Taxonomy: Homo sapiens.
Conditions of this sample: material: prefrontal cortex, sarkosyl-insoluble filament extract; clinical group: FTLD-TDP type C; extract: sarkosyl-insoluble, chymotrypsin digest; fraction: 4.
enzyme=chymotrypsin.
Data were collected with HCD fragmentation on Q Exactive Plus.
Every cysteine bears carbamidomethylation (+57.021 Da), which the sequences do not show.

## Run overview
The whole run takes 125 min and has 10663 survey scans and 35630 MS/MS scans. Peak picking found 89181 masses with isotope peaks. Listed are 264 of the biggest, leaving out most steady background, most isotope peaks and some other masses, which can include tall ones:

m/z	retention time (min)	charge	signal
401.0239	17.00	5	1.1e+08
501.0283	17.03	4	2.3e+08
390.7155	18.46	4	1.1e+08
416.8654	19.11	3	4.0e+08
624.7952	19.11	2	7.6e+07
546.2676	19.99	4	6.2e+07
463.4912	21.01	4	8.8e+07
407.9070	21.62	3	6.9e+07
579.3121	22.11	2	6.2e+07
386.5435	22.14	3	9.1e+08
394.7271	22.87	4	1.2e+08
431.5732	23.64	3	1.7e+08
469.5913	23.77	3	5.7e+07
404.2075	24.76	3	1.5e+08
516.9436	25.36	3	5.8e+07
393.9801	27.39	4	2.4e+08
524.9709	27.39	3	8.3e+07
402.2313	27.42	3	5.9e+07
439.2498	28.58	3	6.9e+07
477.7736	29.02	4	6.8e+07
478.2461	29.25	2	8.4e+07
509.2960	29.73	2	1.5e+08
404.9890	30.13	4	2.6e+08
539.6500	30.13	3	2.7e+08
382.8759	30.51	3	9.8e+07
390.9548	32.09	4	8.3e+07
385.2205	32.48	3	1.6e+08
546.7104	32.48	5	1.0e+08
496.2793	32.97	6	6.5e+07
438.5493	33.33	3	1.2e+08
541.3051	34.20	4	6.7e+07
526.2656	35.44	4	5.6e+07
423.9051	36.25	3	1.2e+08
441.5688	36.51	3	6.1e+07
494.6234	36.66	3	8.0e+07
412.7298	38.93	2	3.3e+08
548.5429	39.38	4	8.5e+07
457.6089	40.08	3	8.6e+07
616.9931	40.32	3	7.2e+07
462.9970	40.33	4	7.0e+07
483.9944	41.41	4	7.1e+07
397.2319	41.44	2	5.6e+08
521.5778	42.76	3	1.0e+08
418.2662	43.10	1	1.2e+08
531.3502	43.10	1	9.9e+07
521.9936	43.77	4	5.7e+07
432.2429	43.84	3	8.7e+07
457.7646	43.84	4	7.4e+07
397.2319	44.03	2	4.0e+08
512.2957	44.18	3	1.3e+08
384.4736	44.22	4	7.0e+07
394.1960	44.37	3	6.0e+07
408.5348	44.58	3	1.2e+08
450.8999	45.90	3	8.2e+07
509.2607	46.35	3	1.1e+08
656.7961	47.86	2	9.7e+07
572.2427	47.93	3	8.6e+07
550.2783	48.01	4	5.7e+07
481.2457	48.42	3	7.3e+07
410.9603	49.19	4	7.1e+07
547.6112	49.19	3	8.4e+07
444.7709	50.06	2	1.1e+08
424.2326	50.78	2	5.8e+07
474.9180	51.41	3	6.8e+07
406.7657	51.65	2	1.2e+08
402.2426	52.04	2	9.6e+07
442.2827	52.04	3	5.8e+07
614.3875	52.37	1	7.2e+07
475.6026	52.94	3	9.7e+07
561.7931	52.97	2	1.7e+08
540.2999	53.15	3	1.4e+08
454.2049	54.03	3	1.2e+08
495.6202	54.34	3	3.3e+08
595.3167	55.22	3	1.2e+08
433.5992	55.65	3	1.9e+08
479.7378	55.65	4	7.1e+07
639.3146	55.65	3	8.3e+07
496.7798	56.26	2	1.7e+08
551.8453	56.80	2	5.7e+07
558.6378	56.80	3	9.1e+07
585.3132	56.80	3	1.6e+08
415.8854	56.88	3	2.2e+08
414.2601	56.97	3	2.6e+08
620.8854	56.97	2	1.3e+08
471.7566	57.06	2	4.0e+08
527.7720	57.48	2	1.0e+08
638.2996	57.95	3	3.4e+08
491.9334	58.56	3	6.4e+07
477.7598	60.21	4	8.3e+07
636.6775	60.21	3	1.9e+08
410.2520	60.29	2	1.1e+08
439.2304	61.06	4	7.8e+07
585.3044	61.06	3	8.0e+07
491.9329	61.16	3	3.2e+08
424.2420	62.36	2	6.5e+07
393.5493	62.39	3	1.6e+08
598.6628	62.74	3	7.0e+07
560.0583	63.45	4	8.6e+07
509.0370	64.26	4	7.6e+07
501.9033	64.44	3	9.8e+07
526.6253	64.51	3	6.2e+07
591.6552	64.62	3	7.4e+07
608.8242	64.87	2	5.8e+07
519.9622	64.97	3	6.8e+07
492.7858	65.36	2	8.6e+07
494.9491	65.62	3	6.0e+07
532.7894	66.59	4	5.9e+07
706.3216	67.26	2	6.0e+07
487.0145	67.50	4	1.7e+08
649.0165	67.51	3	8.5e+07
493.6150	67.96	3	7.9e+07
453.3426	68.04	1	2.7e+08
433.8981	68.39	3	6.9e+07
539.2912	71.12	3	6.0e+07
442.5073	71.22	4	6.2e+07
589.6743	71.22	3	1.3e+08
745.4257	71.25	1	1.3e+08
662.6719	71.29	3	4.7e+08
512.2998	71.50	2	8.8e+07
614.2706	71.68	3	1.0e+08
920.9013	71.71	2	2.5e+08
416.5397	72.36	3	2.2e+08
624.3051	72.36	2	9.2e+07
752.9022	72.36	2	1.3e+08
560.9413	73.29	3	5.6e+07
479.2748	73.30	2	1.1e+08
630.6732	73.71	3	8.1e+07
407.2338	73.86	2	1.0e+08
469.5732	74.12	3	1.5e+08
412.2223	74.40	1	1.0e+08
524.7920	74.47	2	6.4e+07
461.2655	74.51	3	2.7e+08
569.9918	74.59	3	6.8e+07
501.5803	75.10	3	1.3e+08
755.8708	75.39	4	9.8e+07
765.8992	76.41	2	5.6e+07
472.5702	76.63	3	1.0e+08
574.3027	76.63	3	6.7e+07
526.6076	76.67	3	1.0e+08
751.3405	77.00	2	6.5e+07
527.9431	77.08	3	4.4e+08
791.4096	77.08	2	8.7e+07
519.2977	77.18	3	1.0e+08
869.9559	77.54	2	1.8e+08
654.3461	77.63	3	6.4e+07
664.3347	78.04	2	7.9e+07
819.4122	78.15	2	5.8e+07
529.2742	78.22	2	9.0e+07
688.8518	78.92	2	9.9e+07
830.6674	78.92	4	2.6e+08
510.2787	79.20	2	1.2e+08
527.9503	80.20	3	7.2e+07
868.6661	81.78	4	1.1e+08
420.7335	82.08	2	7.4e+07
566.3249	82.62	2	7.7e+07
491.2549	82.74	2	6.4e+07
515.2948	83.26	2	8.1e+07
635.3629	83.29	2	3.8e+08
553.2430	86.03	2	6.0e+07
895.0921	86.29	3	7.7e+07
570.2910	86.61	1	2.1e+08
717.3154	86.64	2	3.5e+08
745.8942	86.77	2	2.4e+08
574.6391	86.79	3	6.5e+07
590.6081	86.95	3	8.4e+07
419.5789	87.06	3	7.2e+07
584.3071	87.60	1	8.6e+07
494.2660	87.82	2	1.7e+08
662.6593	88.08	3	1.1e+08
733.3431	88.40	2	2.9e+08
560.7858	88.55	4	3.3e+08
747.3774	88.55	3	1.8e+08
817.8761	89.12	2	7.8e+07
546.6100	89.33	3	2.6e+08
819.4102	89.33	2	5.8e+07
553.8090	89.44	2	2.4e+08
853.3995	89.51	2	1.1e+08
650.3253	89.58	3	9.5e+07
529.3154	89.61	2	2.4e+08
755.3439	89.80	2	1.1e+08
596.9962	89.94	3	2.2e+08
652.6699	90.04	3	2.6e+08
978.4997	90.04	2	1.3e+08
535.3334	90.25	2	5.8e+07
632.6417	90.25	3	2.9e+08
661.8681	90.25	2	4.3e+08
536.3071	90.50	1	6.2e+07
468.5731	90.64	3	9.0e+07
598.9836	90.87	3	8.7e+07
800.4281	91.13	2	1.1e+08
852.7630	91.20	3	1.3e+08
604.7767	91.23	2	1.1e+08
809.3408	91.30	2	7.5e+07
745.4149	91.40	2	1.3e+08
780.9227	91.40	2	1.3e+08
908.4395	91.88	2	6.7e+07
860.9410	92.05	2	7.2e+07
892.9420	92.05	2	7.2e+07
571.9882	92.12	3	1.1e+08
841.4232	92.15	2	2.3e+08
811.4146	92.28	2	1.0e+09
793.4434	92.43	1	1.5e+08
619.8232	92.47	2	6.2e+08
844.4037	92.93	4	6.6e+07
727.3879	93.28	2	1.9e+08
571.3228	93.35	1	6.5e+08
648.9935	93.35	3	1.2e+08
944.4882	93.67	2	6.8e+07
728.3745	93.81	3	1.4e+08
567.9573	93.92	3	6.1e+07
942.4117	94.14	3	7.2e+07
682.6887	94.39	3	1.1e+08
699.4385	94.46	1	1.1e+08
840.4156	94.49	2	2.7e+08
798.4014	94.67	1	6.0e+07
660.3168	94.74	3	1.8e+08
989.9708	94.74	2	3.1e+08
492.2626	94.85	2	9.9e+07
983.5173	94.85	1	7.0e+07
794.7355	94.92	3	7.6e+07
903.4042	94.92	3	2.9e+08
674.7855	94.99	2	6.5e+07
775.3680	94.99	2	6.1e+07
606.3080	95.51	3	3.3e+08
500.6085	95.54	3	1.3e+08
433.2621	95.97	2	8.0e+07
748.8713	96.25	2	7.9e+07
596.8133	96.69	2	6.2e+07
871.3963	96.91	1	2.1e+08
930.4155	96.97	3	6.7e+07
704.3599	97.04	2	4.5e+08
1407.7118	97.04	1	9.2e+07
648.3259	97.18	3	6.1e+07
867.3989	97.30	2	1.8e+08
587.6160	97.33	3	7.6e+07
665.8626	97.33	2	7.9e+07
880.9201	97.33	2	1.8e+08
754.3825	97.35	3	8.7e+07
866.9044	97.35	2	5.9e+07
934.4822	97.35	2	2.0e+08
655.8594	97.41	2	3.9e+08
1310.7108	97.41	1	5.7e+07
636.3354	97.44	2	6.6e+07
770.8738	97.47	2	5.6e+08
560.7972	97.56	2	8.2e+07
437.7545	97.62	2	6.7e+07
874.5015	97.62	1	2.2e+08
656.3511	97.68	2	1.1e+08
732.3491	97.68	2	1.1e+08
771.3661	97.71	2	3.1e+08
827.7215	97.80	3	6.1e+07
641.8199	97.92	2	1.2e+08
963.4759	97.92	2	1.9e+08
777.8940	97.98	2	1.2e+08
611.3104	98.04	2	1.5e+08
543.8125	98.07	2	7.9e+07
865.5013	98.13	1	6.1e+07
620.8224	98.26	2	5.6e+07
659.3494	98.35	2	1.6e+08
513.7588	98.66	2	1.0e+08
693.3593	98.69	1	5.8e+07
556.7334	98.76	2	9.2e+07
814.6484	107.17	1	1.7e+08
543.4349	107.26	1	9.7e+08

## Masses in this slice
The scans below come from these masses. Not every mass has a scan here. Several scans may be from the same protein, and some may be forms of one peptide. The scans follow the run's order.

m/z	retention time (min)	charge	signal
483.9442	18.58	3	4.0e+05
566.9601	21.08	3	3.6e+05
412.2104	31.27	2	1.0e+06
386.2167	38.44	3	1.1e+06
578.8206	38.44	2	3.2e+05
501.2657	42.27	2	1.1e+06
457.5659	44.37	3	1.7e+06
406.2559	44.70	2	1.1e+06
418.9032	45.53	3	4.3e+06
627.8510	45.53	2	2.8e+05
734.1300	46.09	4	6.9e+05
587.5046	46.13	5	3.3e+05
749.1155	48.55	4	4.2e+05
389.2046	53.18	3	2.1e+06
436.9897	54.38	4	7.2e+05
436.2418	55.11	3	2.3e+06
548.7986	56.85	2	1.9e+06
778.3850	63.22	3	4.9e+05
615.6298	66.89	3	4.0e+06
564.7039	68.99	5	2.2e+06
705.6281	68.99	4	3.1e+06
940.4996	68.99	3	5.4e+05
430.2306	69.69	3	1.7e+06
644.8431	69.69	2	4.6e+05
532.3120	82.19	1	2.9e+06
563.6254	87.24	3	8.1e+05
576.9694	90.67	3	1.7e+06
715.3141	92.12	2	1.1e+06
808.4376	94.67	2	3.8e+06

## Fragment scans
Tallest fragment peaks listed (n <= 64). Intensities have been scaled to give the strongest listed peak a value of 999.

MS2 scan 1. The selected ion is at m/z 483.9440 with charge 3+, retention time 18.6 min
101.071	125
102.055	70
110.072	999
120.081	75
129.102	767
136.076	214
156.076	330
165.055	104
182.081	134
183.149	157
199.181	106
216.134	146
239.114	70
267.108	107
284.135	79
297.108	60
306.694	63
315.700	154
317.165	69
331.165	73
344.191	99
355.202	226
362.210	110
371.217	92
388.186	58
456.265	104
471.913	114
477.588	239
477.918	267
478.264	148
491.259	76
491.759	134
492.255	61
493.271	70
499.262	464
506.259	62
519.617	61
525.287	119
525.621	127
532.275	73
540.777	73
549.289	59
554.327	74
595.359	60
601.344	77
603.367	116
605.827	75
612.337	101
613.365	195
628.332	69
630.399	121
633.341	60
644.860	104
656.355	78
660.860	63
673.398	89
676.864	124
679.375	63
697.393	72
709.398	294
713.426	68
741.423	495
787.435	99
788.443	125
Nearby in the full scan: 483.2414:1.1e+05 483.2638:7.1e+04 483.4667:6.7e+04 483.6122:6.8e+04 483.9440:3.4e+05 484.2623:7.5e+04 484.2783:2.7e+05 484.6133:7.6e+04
Best candidate: LIRETQPISKQH
Assignment confidence: very strong, 98%
Fragment assignments: 101.071: immonium Q | 102.055: immonium E | 110.072: immonium H | 156.076: y1 | 199.181: a2 | 216.134: int. SK | 267.108: y2-NH3 | 284.135: y2 | 344.191: int. SKQ | 355.202: y6++ | 362.210: b6-H2O++ | 371.217: b6++ | 478.264: prec-NH3+++ | 499.262: y4 | 554.327: int. PISKQ | 595.359: b5-H2O | 613.365: b5 | 709.398: y6 | 713.426: a6 | 741.423: b6

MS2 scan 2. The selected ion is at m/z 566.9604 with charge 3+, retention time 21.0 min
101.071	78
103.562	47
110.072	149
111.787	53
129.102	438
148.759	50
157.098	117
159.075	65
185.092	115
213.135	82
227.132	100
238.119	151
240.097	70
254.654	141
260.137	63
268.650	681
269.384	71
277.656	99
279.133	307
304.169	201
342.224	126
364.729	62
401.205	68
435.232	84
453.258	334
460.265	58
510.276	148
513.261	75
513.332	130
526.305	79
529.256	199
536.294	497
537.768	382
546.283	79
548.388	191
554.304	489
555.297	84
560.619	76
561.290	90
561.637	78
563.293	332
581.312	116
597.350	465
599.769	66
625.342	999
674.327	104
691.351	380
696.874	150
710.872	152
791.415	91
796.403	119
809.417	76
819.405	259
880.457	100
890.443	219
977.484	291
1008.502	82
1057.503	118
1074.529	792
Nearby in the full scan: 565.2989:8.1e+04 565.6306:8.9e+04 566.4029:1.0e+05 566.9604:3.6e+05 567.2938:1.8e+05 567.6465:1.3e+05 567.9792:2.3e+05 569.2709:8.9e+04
Best candidate: RAPQTAPSAQQQRPY
Assignment confidence: very strong, 99%
Fragment assignments: 101.071: immonium Q | 157.098: int. PS-CO | 159.075: int. SA | 185.092: int. PS | 227.132: b4++ | 268.650: b5-H2O++ | 277.656: b5++ | 279.133: y2 | 304.169: b6-H2O++ | 435.232: y3 | 453.258: b4 | 510.276: int. QQRP | 526.305: a5 | 529.256: y9-NH3++ | 536.294: b5-H2O | 537.768: y9++ | 554.304: b5 | 561.290: prec-NH3+++ | 563.293: y4 | 597.350: a6 | 625.342: b6 | 674.327: y5-NH3 | 691.351: y5 | 710.872: b13++ | 791.415: b8-H2O | 809.417: b8 | 819.405: y6 | 880.457: b9 | 890.443: y7 | 977.484: y8 | 1057.503: y9-NH3 | 1074.529: y9

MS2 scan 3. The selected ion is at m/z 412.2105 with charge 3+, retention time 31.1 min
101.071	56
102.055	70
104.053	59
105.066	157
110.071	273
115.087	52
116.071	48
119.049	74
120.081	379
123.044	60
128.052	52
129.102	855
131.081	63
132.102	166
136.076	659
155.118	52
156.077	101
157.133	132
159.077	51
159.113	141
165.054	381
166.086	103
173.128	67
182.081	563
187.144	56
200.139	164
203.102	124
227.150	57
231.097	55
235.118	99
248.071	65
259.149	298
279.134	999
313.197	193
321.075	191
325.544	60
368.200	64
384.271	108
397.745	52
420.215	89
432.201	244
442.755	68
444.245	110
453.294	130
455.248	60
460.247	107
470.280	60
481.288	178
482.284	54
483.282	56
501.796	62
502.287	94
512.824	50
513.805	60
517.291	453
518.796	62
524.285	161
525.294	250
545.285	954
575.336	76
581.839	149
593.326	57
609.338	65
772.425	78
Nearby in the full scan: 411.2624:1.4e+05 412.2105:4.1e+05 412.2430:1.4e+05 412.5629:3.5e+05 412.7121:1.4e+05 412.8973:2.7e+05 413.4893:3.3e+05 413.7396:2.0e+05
Best candidate: none found

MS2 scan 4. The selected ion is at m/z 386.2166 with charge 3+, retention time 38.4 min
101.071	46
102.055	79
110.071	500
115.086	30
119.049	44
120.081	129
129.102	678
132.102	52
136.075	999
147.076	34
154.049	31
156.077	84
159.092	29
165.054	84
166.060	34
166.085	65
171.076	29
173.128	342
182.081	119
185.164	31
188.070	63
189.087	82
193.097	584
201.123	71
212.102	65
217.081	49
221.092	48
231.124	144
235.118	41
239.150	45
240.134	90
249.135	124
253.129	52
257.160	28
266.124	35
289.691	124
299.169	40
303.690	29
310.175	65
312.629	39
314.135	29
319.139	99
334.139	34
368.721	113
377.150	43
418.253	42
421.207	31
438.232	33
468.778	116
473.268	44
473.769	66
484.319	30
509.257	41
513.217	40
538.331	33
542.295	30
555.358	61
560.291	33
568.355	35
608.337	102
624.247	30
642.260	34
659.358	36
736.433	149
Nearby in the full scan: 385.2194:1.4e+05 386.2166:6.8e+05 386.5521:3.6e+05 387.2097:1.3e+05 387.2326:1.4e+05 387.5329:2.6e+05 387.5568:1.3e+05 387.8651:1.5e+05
Best candidate: GYTVKGIQKY
Assignment confidence: very strong, 99%
Fragment assignments: 101.071: immonium Q | 136.075: immonium Y | 147.076: y2-NH3++ | 182.081: y1 | 193.097: a2 | 221.092: b2 | 299.169: int. GIQ | 310.175: y2 | 368.721: y6++ | 418.253: y7++ | 421.207: b4 | 438.232: y3 | 468.778: y8++ | 608.337: y5 | 736.433: y6

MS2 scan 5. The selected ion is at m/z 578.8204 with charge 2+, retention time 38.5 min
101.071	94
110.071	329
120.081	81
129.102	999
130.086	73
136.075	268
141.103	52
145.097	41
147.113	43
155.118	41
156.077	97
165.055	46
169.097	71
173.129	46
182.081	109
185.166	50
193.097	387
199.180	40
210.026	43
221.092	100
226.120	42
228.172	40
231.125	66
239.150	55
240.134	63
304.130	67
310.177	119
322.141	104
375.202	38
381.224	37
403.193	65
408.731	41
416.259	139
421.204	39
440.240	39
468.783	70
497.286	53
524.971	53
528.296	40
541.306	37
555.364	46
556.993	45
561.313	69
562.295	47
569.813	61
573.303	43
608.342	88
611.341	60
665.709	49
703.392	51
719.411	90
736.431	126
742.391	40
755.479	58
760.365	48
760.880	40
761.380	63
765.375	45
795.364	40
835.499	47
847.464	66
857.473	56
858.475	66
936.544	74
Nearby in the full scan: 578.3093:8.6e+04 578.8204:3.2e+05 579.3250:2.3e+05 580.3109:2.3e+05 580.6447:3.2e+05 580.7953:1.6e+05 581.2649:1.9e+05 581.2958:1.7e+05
Same neutral mass as scan 4, in a different charge state and at about the same time. Recurring here: scan 4's b2, b4, y1, y2, y5, y6 and y8++.
Best candidate: GYTVKGIQKY
Assignment confidence: very strong, 99%
Fragment assignments: 101.071: immonium Q | 136.075: immonium Y | 182.081: y1 | 193.097: a2 | 221.092: b2 | 304.130: b3-H2O | 310.177: y2 | 322.141: b3 | 403.193: b4-H2O | 421.204: b4 | 468.783: y8++ | 541.306: y9-H2O++ | 569.813: prec-H2O++ | 608.342: y5 | 719.411: b7 | 736.431: y6 | 835.499: y7 | 847.464: b8 | 936.544: y8

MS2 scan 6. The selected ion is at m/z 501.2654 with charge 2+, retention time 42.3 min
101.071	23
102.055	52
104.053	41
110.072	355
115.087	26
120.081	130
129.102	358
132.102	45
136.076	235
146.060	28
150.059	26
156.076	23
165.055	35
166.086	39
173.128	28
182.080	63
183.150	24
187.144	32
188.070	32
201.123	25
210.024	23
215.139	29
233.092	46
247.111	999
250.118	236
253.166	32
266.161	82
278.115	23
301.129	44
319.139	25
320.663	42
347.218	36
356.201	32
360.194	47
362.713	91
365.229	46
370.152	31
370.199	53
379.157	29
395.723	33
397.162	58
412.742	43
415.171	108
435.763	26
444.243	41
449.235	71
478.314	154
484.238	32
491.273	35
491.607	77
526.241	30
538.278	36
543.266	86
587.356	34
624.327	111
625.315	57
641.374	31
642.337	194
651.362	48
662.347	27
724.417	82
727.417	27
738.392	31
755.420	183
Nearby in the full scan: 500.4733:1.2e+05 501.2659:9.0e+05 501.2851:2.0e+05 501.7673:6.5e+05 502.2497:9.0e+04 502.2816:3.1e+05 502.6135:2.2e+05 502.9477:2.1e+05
Best candidate: NYHKVLPM
Assignment confidence: very strong, 99%
Fragment assignments: 104.053: immonium M | 110.072: immonium H | 136.076: immonium Y | 150.059: y1 | 247.111: y2 | 250.118: a2 | 266.161: int. HK | 278.115: b2 | 301.129: int. YH | 360.194: y3 | 362.713: y6++ | 365.229: int. HKV | 397.162: b3-H2O | 415.171: b3 | 444.243: y7++ | 478.314: int. HKVL | 526.241: b4-NH3 | 543.266: b4 | 587.356: y5 | 624.327: b5-H2O | 625.315: b5-NH3 | 642.337: b5 | 724.417: y6 | 738.392: b6-NH3 | 755.420: b6

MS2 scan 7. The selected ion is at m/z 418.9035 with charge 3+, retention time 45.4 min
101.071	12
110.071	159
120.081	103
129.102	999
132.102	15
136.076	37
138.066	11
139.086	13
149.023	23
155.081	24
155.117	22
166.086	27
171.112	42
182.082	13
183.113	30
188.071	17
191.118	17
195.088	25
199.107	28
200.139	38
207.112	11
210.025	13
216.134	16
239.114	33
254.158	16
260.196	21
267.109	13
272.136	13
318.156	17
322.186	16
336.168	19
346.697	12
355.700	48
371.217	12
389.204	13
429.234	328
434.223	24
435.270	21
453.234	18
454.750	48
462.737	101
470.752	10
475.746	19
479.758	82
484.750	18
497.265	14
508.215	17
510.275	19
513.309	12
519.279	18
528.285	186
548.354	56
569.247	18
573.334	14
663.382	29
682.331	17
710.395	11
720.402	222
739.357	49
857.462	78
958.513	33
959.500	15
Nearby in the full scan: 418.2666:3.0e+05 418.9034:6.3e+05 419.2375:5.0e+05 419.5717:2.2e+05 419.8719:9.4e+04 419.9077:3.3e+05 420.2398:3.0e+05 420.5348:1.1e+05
Best candidate: AKPTHGDIIRF
Assignment confidence: very strong, 99%
Fragment assignments: 110.071: immonium H | 120.081: immonium F | 166.086: y1 | 171.112: int. PT-CO | 183.113: b2-NH3 | 195.088: int. HG | 199.107: int. PT | 200.139: b2 | 239.114: int. TH | 318.156: int. PTH-H2O | 322.186: y2 | 336.168: int. PTH | 429.234: y7++ | 435.270: y3 | 470.752: y8-H2O++ | 479.758: y8++ | 508.215: int. PTHGD | 519.279: y9-H2O++ | 528.285: y9++ | 548.354: y4 | 663.382: y5 | 720.402: y6 | 857.462: y7 | 958.513: y8

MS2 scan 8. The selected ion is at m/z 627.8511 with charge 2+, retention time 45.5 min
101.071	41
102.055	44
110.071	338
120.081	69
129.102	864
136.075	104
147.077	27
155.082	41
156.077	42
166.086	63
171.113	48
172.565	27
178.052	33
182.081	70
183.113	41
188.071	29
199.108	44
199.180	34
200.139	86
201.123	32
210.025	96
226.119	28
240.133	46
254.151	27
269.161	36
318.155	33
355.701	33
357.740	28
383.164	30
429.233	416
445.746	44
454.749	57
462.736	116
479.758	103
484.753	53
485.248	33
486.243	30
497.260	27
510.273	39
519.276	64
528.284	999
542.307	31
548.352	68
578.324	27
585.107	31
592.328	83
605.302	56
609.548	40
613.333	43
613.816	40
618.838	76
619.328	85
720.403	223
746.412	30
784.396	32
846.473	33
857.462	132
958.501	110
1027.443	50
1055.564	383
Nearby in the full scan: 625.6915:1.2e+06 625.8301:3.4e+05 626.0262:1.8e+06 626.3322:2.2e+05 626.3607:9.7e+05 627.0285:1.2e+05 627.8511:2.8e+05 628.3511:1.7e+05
Same neutral mass as scan 7, in a different charge state and at about the same time. Recurring here: that scan's y1, y4, y6, y7, y7++, y8, y8++ and y9++.
Best candidate: AKPTHGDIIRF
Assignment confidence: very strong, 99%
Fragment assignments: 110.071: immonium H | 120.081: immonium F | 166.086: y1 | 171.113: int. PT-CO | 183.113: b2-NH3 | 199.108: int. PT | 200.139: b2 | 429.233: y7++ | 479.758: y8++ | 519.276: y9-H2O++ | 528.284: y9++ | 548.352: y4 | 720.403: y6 | 857.462: y7 | 958.501: y8 | 1055.564: y9

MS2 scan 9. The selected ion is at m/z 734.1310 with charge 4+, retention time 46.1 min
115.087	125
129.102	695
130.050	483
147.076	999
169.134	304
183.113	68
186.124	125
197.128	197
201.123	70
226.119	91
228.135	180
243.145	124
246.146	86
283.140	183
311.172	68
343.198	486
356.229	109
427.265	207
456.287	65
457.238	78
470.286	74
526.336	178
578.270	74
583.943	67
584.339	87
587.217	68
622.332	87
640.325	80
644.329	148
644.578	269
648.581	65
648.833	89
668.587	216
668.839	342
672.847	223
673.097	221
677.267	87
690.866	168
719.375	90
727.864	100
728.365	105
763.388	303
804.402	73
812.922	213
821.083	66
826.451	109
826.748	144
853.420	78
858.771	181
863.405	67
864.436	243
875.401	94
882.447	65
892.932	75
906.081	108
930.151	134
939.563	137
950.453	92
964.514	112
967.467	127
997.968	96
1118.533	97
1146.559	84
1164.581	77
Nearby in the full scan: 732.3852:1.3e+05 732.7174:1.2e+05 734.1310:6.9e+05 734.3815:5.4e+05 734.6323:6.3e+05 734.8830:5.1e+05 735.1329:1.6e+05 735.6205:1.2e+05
Best candidate: INKAVGDKLPECEAVCGKPKNPANPVQ
Assignment confidence: very strong, 99%
Fragment assignments: 130.050: y1-NH3 | 147.076: y1 | 169.134: int. PV-CO | 186.124: int. GK | 197.128: int. PV | 228.135: b2 | 243.145: int. NK | 246.146: y2 | 283.140: int. NPA | 311.172: int. NPV | 343.198: y3 | 356.229: b3 | 427.265: b4 | 457.238: y4 | 470.286: b9++ | 526.336: b5 | 587.217: int. PECEA | 622.332: int. PKNPAN | 727.864: b13++ | 728.365: b13++ isotope | 763.388: b14++ | 804.402: b15-NH3++ | 812.922: b15++ | 864.436: b24+++ | 892.932: b16++ | 939.563: b9 | 964.514: y9 | 997.968: y18++ | 1146.559: b21-NH3++

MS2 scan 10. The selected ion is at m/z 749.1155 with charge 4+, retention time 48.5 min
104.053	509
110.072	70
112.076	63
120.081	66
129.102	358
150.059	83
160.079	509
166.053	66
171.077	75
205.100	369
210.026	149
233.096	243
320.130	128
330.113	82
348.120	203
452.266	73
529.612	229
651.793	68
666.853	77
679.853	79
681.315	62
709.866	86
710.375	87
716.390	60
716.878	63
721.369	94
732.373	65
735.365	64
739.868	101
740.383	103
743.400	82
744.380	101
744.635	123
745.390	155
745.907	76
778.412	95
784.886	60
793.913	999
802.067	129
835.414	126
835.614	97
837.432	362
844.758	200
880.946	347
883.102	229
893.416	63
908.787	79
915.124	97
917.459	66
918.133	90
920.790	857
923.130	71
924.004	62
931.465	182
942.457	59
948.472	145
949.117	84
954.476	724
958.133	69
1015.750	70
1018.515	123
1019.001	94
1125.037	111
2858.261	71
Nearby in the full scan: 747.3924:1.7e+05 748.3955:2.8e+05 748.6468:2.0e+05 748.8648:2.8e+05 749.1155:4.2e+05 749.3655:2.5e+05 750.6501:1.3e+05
Best candidate: MTDLQRPDSSTSSPASPAMERRHPQPL as its M+1 isotope
Assignment confidence: very strong, 99%
Fragment assignments: 104.053: immonium M | 110.072: immonium H | 205.100: a2 | 233.096: b2 | 320.130: a3 | 330.113: b3-H2O | 348.120: b3 | 452.266: y7++ | 529.612: y14+++ | 651.793: b12-NH3++ | 709.866: y12++ | 745.390: y13++ | 793.913: y14++ | 802.067: y22+++ | 837.432: y15++ | 844.758: y23+++ | 880.946: y16++ | 920.790: y25+++ | 931.465: y17++ | 954.476: y26+++ | 1018.515: y19++

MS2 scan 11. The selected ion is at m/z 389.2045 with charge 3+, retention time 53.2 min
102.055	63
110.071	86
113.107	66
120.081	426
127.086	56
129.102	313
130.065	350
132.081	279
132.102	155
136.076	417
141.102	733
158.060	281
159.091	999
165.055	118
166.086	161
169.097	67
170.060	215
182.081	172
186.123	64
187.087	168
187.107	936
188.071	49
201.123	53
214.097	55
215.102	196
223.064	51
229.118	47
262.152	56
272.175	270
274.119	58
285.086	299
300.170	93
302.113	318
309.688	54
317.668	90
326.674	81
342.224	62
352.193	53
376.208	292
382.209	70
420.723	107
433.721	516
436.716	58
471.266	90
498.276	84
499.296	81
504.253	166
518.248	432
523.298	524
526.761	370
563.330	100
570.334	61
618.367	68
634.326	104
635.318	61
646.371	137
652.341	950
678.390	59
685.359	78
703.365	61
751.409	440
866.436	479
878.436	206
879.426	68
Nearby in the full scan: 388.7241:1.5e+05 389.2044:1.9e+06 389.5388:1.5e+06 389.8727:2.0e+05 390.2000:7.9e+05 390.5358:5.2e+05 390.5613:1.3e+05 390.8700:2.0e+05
Best candidate: LWDVEGRKY
Assignment confidence: very strong, 99%
Fragment assignments: 102.055: immonium E | 136.076: immonium Y | 159.091: immonium W | 182.081: y1 | 187.107: int. DV-CO | 201.123: int. VE-CO | 215.102: int. DV | 229.118: int. VE | 262.152: y4++ | 272.175: a2 | 274.119: int. WD-CO | 300.170: b2 | 302.113: int. WD | 317.668: y5-H2O++ | 326.674: y5++ | 342.224: int. GRK | 376.208: y6++ | 433.721: y7++ | 471.266: int. EGRK | 518.248: y8-NH3++ | 523.298: y4 | 526.761: y8++ | 634.326: y5-H2O | 635.318: y5-NH3 | 652.341: y5 | 751.409: y6 | 866.436: y7

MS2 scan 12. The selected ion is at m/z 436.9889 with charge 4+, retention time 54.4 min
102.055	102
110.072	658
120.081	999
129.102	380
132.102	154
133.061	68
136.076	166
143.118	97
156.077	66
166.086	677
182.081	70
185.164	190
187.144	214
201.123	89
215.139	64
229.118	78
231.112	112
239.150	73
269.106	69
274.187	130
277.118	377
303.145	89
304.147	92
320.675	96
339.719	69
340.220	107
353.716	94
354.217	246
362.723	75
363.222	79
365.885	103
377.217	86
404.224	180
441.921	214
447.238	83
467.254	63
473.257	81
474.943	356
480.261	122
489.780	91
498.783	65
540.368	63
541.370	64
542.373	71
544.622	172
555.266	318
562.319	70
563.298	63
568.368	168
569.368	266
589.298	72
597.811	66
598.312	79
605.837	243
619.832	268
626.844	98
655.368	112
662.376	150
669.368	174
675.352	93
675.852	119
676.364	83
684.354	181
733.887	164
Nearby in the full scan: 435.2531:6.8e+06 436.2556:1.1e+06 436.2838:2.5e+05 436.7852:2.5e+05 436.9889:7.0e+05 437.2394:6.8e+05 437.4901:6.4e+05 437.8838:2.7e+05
Best candidate: no peptide assigned

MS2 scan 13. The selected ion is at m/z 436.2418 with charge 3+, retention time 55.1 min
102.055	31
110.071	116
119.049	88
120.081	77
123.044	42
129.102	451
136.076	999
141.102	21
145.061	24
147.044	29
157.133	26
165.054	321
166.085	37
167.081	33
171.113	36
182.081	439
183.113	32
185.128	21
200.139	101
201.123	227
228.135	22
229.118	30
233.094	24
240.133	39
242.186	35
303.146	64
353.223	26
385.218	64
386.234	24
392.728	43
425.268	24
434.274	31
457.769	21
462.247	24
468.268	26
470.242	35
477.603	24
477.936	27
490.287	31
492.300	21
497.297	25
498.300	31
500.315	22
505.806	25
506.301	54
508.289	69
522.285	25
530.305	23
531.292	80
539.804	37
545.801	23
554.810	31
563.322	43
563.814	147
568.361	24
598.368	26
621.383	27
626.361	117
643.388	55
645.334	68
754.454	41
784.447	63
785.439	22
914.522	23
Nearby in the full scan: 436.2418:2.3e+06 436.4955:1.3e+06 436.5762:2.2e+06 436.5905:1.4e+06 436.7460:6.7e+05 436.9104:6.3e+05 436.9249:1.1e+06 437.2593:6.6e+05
Best candidate: DIRIQKIGSNY
Assignment confidence: very strong, 99%
Fragment assignments: 136.076: immonium Y | 145.061: int. GS | 171.113: int. IG | 182.081: y1 | 201.123: a2 | 229.118: b2 | 242.186: int. KI | 385.218: b3 | 425.268: b7-H2O++ | 434.274: b7++ | 497.297: b9-H2O++ | 498.300: b4 | 506.301: b9++ | 531.292: y9-NH3++ | 539.804: y9++ | 554.810: b10-NH3++ | 563.322: b10++ | 598.368: a5 | 626.361: b5 | 754.454: b6

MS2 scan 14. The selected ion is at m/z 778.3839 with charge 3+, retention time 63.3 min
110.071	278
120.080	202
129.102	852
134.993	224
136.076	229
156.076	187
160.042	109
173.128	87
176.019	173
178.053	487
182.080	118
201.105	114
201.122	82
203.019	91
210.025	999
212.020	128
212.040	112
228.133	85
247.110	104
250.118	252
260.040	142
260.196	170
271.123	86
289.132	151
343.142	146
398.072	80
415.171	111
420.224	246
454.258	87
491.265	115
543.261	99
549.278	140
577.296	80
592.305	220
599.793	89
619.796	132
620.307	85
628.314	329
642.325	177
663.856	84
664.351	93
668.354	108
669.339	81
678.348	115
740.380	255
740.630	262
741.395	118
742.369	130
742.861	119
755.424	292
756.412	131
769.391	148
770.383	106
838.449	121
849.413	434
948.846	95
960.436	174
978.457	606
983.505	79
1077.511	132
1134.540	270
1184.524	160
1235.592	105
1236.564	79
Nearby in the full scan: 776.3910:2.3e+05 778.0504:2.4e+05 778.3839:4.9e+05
Best candidate: NYHKVLPMNTGVEAGETACKL as its M+1 isotope
Assignment confidence: very strong, 99%
Fragment assignments: 110.071: immonium H | 136.076: immonium Y | 250.118: a2 | 260.196: y2 | 289.132: int. CK | 343.142: int. PMN | 415.171: b3 | 420.224: y3 | 491.265: y4 | 543.261: b4 | 549.278: b9++ | 592.305: y5 | 619.796: b11-NH3++ | 628.314: b11++ | 642.325: b5 | 669.339: b12-NH3++ | 742.369: b13++ | 755.424: b6 | 769.391: b14-NH3++ | 849.413: y8 | 960.436: y9-H2O | 978.457: y9 | 983.505: b8 | 1077.511: y10 | 1134.540: y11 | 1235.592: y12

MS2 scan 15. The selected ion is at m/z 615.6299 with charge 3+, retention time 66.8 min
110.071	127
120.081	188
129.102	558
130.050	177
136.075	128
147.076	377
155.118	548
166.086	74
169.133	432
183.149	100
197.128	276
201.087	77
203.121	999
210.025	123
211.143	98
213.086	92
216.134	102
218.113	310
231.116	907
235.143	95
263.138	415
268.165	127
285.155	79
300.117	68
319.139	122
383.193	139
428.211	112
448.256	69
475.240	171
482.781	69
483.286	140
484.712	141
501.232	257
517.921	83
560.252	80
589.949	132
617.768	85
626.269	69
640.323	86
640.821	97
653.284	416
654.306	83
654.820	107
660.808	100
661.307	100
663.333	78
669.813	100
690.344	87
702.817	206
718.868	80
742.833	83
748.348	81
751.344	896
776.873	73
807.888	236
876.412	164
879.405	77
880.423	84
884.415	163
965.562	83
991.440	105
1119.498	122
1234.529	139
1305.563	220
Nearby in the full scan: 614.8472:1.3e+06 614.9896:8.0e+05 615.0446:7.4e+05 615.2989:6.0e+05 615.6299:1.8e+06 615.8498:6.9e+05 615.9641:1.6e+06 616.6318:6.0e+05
Best candidate: VMLPVADQDQCIRHY
Assignment confidence: very strong, 99%
Fragment assignments: 110.071: immonium H | 136.075: immonium Y | 169.133: int. PV-CO | 183.149: int. LP-CO | 197.128: int. PV | 203.121: a2 | 211.143: int. LP | 231.116: b2 | 268.165: int. PVA | 319.139: y2 | 383.193: int. PVAD | 475.240: y3 | 501.232: y12+++ | 560.252: y8++ | 617.768: y9++ | 653.284: y10++ | 702.817: y11++ | 742.833: y12-NH3++ | 748.348: y5 | 751.344: y12++ | 807.888: y13++ | 876.412: y6 | 991.440: y7 | 1119.498: y8 | 1234.529: y9 | 1305.563: y10

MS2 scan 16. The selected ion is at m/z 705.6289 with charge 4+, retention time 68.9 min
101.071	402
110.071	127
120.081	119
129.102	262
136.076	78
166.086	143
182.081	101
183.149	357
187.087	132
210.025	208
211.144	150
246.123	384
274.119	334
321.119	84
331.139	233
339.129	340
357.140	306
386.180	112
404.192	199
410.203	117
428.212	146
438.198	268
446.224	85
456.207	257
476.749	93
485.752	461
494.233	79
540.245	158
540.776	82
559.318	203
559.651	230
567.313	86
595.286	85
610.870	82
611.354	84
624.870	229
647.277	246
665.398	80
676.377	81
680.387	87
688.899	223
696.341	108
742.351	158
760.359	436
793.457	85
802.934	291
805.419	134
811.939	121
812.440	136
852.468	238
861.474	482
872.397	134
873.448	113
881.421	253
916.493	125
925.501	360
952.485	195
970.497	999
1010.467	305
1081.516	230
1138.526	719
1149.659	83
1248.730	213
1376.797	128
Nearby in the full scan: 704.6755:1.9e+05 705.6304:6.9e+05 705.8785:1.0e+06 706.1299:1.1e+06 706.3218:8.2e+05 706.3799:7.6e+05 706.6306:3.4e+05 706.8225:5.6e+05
Best candidate: EGSTVPEKKTPKSPVGVQPILNEHTF
Assignment confidence: strong, 90%
Fragment assignments: 101.071: immonium Q | 110.071: immonium H | 120.081: immonium F | 166.086: y1 | 183.149: int. PI-CO | 211.144: int. PI | 357.140: b4-H2O | 386.180: y3-H2O | 404.192: y3 | 456.207: b5-H2O | 476.749: y8-H2O++ | 485.752: y8++ | 494.233: int. LNEH | 540.776: y9-H2O++ | 567.313: int. PILNE | 647.277: y5 | 742.351: y6-H2O | 760.359: y6 | 802.934: b16-H2O++ | 811.939: b16++ | 812.440: b16++ isotope | 852.468: b17-H2O++ | 861.474: b17++ | 873.448: y7 | 916.493: b18-H2O++ | 925.501: b18++ | 952.485: y8-H2O | 970.497: y8
Another precursor seems to contribute: SWGAEGQRPGFGY/2 at m/z 706.32, with 182.081: y1 | 274.119: b2 | 331.139: b3 | 540.245: y5 | 696.341: y6 | 872.397: b8 | 881.421: y8 | 1010.467: y9 | 1138.526: y11

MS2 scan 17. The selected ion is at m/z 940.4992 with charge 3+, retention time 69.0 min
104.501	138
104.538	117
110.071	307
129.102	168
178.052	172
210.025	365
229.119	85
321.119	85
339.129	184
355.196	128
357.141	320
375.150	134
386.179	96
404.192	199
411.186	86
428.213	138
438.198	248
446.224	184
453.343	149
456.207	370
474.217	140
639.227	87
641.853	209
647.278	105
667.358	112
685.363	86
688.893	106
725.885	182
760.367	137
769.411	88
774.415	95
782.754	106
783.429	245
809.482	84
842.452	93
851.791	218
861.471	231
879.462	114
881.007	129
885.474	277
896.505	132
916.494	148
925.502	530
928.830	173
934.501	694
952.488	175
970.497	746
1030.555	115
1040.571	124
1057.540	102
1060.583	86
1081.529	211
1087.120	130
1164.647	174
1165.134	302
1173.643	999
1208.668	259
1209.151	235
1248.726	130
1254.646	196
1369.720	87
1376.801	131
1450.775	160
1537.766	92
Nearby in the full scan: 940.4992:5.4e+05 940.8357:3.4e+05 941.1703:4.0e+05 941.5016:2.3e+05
The same neutral mass as scan 16, at another charge and at about the same time. Shared peaks include scan 16's b17++, b18++, y3, y5, y6 and y8.
Best candidate: EGSTVPEKKTPKSPVGVQPILNEHTF
Assignment confidence: strong, 90%
Fragment assignments: 110.071: immonium H | 355.196: int. PEK | 357.141: b4-H2O | 375.150: b4 | 386.179: y3-H2O | 404.192: y3 | 446.224: a5 | 456.207: b5-H2O | 474.217: b5 | 641.853: b12++ | 647.278: y5 | 685.363: b13++ | 725.885: y13++ | 760.367: y6 | 769.411: y14++ | 774.415: b15-H2O++ | 783.429: b15++ | 861.471: b17++ | 916.494: b18-H2O++ | 925.502: b18++ | 934.501: prec-H2O+++ | 952.488: y8-H2O | 970.497: y8 | 1030.555: b20++ | 1057.540: b10 | 1060.583: y19++ | 1081.529: y9-NH3 | 1087.120: b21++ | 1164.647: y21-H2O++ | 1165.134: y21-NH3++ | 1173.643: y21++ | 1208.668: b23++ | 1254.646: y11 | 1369.720: b13 | 1450.775: y13

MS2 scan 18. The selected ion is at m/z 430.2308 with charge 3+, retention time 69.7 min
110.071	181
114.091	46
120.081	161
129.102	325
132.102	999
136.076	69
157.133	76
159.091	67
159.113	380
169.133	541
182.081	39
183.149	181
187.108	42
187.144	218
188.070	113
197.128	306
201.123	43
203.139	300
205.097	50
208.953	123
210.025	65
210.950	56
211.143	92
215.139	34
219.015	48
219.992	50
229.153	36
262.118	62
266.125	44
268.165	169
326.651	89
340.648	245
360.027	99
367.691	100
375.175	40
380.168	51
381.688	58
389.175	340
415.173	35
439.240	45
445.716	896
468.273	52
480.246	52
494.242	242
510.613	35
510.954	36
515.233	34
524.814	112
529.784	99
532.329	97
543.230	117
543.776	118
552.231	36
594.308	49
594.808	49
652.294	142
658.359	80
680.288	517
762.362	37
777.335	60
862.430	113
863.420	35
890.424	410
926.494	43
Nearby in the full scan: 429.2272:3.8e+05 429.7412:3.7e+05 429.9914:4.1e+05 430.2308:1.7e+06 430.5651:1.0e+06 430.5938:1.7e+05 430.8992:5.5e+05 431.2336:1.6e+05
Best candidate: GAHNYHPLPVAL
Assignment confidence: very strong, 99%
Fragment assignments: 110.071: immonium H | 114.091: y1-H2O | 132.102: y1 | 136.076: immonium Y | 169.133: int. PV-CO | 183.149: int. PL-CO | 197.128: int. PV | 203.139: y2 | 211.143: int. PL | 266.125: b3 | 268.165: int. PVA | 340.648: b6++ | 380.168: b4 | 389.175: b7++ | 415.173: int. HNY | 445.716: b8++ | 494.242: b9++ | 515.233: a5 | 543.230: b5 | 543.776: b10++ | 552.231: int. HNYH | 652.294: a6 | 680.288: b6 | 777.335: b7 | 862.430: a8 | 890.424: b8

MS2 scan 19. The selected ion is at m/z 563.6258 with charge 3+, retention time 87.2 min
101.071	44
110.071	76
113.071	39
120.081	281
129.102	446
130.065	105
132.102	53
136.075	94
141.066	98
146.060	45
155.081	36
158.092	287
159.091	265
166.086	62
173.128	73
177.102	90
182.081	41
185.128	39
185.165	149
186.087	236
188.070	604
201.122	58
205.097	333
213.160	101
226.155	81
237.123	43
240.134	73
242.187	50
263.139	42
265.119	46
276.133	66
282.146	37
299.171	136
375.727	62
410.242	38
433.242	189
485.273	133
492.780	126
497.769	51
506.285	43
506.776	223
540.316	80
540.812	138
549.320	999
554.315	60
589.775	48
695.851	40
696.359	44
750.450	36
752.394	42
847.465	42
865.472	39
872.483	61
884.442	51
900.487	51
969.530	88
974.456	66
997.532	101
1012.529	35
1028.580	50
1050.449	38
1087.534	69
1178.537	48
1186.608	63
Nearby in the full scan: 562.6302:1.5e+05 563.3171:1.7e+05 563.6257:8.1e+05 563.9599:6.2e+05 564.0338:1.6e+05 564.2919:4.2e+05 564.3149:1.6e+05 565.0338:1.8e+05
Best candidate: NAIVIKETKDWDAW
Assignment confidence: strong, 90%
Fragment assignments: 158.092: a2 | 159.091: immonium W | 186.087: b2 | 205.097: y1 | 276.133: y2 | 282.146: b3-NH3 | 299.171: b3 | 375.727: b7-H2O++ | 589.775: y9++ | 695.851: y11++ | 696.359: y11++ isotope | 750.450: b7-H2O | 752.394: y12++ | 1050.449: y8 | 1178.537: y9

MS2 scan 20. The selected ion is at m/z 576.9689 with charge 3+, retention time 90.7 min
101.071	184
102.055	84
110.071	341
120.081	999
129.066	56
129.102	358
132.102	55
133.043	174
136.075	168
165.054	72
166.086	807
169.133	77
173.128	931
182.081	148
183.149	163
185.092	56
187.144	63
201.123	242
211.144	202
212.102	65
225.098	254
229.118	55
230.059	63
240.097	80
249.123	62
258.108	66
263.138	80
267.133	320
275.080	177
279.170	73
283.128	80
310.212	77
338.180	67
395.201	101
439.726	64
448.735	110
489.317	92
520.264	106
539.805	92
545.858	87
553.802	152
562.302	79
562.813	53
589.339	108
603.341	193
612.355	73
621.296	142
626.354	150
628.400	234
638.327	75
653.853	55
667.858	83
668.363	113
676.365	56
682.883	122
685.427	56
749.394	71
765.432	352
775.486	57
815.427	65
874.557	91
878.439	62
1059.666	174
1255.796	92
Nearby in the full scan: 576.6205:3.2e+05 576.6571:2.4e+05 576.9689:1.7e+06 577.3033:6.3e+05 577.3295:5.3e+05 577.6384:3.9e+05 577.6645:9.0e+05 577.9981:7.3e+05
Best candidate: HSLGPEKFPLVEQTF
Assignment confidence: very strong, 99%
Fragment assignments: 101.071: immonium Q | 102.055: immonium E | 110.071: immonium H | 120.081: immonium F | 166.086: y1 | 225.098: b2 | 249.123: y2-H2O | 267.133: y2 | 310.212: int. PLV | 338.180: b3 | 395.201: b4 | 439.726: b8-H2O++ | 448.735: b8++ | 553.802: b10++ | 603.341: b11++ | 621.296: b6 | 667.858: b12++ | 668.363: int. PLVEQT | 749.394: b7 | 815.427: y7-H2O | 878.439: b8-H2O

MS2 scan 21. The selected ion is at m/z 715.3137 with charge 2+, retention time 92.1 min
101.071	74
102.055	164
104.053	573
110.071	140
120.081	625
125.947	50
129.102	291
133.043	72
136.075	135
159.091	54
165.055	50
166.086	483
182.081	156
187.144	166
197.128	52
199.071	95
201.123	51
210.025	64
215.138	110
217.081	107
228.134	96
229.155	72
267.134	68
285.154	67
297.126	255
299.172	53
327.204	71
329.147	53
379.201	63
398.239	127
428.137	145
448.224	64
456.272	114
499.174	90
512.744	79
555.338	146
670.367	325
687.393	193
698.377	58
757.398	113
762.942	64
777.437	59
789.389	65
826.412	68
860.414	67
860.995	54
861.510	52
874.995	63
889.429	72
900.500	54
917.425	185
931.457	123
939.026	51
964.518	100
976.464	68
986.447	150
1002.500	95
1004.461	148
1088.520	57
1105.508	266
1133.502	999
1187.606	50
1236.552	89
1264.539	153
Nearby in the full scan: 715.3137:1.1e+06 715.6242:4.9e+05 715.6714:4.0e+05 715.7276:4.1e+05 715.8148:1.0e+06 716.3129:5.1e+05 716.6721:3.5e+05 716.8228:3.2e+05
Best candidate: RLWVDSCSEMF
Assignment confidence: very strong, 99%
Fragment assignments: 102.055: immonium E | 104.053: immonium M | 120.081: immonium F | 133.043: immonium C(cam) | 159.091: immonium W | 166.086: y1 | 199.071: int. SE-H2O | 217.081: int. SE | 297.126: y2 | 379.201: b6++ | 456.272: b3 | 555.338: b4 | 670.367: b5 | 757.398: b6 | 889.429: a7 | 917.425: b7 | 976.464: a8 | 986.447: b8-H2O | 1004.461: b8 | 1105.508: a9 | 1133.502: b9 | 1236.552: a10 | 1264.539: b10

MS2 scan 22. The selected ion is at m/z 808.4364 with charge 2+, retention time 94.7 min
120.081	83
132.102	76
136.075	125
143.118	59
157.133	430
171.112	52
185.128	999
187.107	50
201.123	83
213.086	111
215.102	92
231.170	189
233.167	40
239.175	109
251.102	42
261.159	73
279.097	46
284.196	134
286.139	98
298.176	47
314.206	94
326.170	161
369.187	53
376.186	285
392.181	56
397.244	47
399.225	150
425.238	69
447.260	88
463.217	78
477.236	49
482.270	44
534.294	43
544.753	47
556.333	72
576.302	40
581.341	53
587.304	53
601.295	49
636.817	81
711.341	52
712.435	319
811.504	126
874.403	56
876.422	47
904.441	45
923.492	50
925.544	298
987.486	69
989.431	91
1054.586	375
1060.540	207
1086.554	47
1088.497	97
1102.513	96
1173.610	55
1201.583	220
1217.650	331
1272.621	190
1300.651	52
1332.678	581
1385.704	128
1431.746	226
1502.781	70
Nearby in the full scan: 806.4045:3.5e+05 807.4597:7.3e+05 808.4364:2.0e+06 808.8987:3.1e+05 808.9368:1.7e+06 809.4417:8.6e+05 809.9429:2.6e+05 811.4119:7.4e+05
Best candidate: LAVDYENVRPDIVL
Assignment confidence: very strong, 99%
Fragment assignments: 132.102: y1 | 136.075: immonium Y | 143.118: int. AV-CO | 157.133: a2 | 171.112: int. AV | 185.128: b2 | 187.107: int. VD-CO | 213.086: int. PD | 215.102: int. VD | 231.170: y2 | 251.102: int. DY-CO | 279.097: int. DY | 284.196: b3 | 286.139: int. AVD | 326.170: int. PDI | 369.187: int. RPD | 399.225: b4 | 425.238: int. PDIV | 482.270: int. RPDI | 556.333: y5 | 636.817: b11++ | 712.435: y6 | 811.504: y7 | 904.441: b8 | 925.544: y8 | 1054.586: y9 | 1060.540: b9 | 1217.650: y10 | 1272.621: b11 | 1332.678: y11 | 1385.704: b12 | 1431.746: y12 | 1502.781: y13

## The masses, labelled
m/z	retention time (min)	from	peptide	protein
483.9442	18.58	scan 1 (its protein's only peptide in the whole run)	LIRETQPISKQH	XPNPEP1 (rests on one peptide)
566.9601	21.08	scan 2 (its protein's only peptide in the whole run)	RAPQTAPSAQQQRPY	SS18L1 (rests on one peptide)
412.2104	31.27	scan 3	not assigned	-
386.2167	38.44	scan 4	GYTVKGIQKY	OAT
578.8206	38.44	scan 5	GYTVKGIQKY	OAT
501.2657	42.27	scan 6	NYHKVLPM	OAT
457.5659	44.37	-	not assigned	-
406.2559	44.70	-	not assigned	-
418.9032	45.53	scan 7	AKPTHGDIIRF	OAT
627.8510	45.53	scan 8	AKPTHGDIIRF	OAT
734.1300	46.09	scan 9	INKAVGDKLPECEAVCGKPKNPANPVQ	HP (or a close relative)
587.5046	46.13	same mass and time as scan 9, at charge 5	INKAVGDKLPECEAVCGKPKNPANPVQ	HP (or a close relative)
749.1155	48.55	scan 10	MTDLQRPDSSTSSPASPAMERRHPQPL as its M+1 isotope	SYN3
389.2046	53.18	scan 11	LWDVEGRKY	OAT
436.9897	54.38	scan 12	not assigned	-
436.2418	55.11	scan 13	DIRIQKIGSNY	SYN3
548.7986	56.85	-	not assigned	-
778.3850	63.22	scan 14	NYHKVLPMNTGVEAGETACKL as its M+1 isotope	OAT
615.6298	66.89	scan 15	VMLPVADQDQCIRHY	HP
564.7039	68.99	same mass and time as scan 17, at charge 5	EGSTVPEKKTPKSPVGVQPILNEHTF	HP
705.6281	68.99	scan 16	EGSTVPEKKTPKSPVGVQPILNEHTF	HP
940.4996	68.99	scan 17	EGSTVPEKKTPKSPVGVQPILNEHTF	HP
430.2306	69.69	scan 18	GAHNYHPLPVAL	OAT
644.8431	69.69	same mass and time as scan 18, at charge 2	GAHNYHPLPVAL	OAT
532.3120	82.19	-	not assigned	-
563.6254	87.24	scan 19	NAIVIKETKDWDAW	OAT
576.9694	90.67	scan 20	HSLGPEKFPLVEQTF	SYN3
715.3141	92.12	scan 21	RLWVDSCSEMF	SYN3
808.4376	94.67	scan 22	LAVDYENVRPDIVL	OAT

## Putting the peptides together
- Scans 4, 5, 6, 7, 8, 11, 14, 18, 19 and 22: 8 peptides of Ornithine aminotransferase, mitochondrial (OAT, P04181). These scans cover residues 51-62, 70-78, 132-152, 157-166, 276-289, 378-391 and 404-414 of its 439 residues.
- Scans 9, 15, 16 and 17: 3 peptides of Haptoglobin (HP, P00738). These scans cover residues 134-160 and 299-339 of its 406 residues. 1 of the peptides could also come from a close relative.
- Scans 10, 13, 20 and 21: 4 peptides of Synapsin-3 (SYN3, O14994). These scans cover residues 22-48, 216-230, 292-302 and 333-343 of its 580 residues.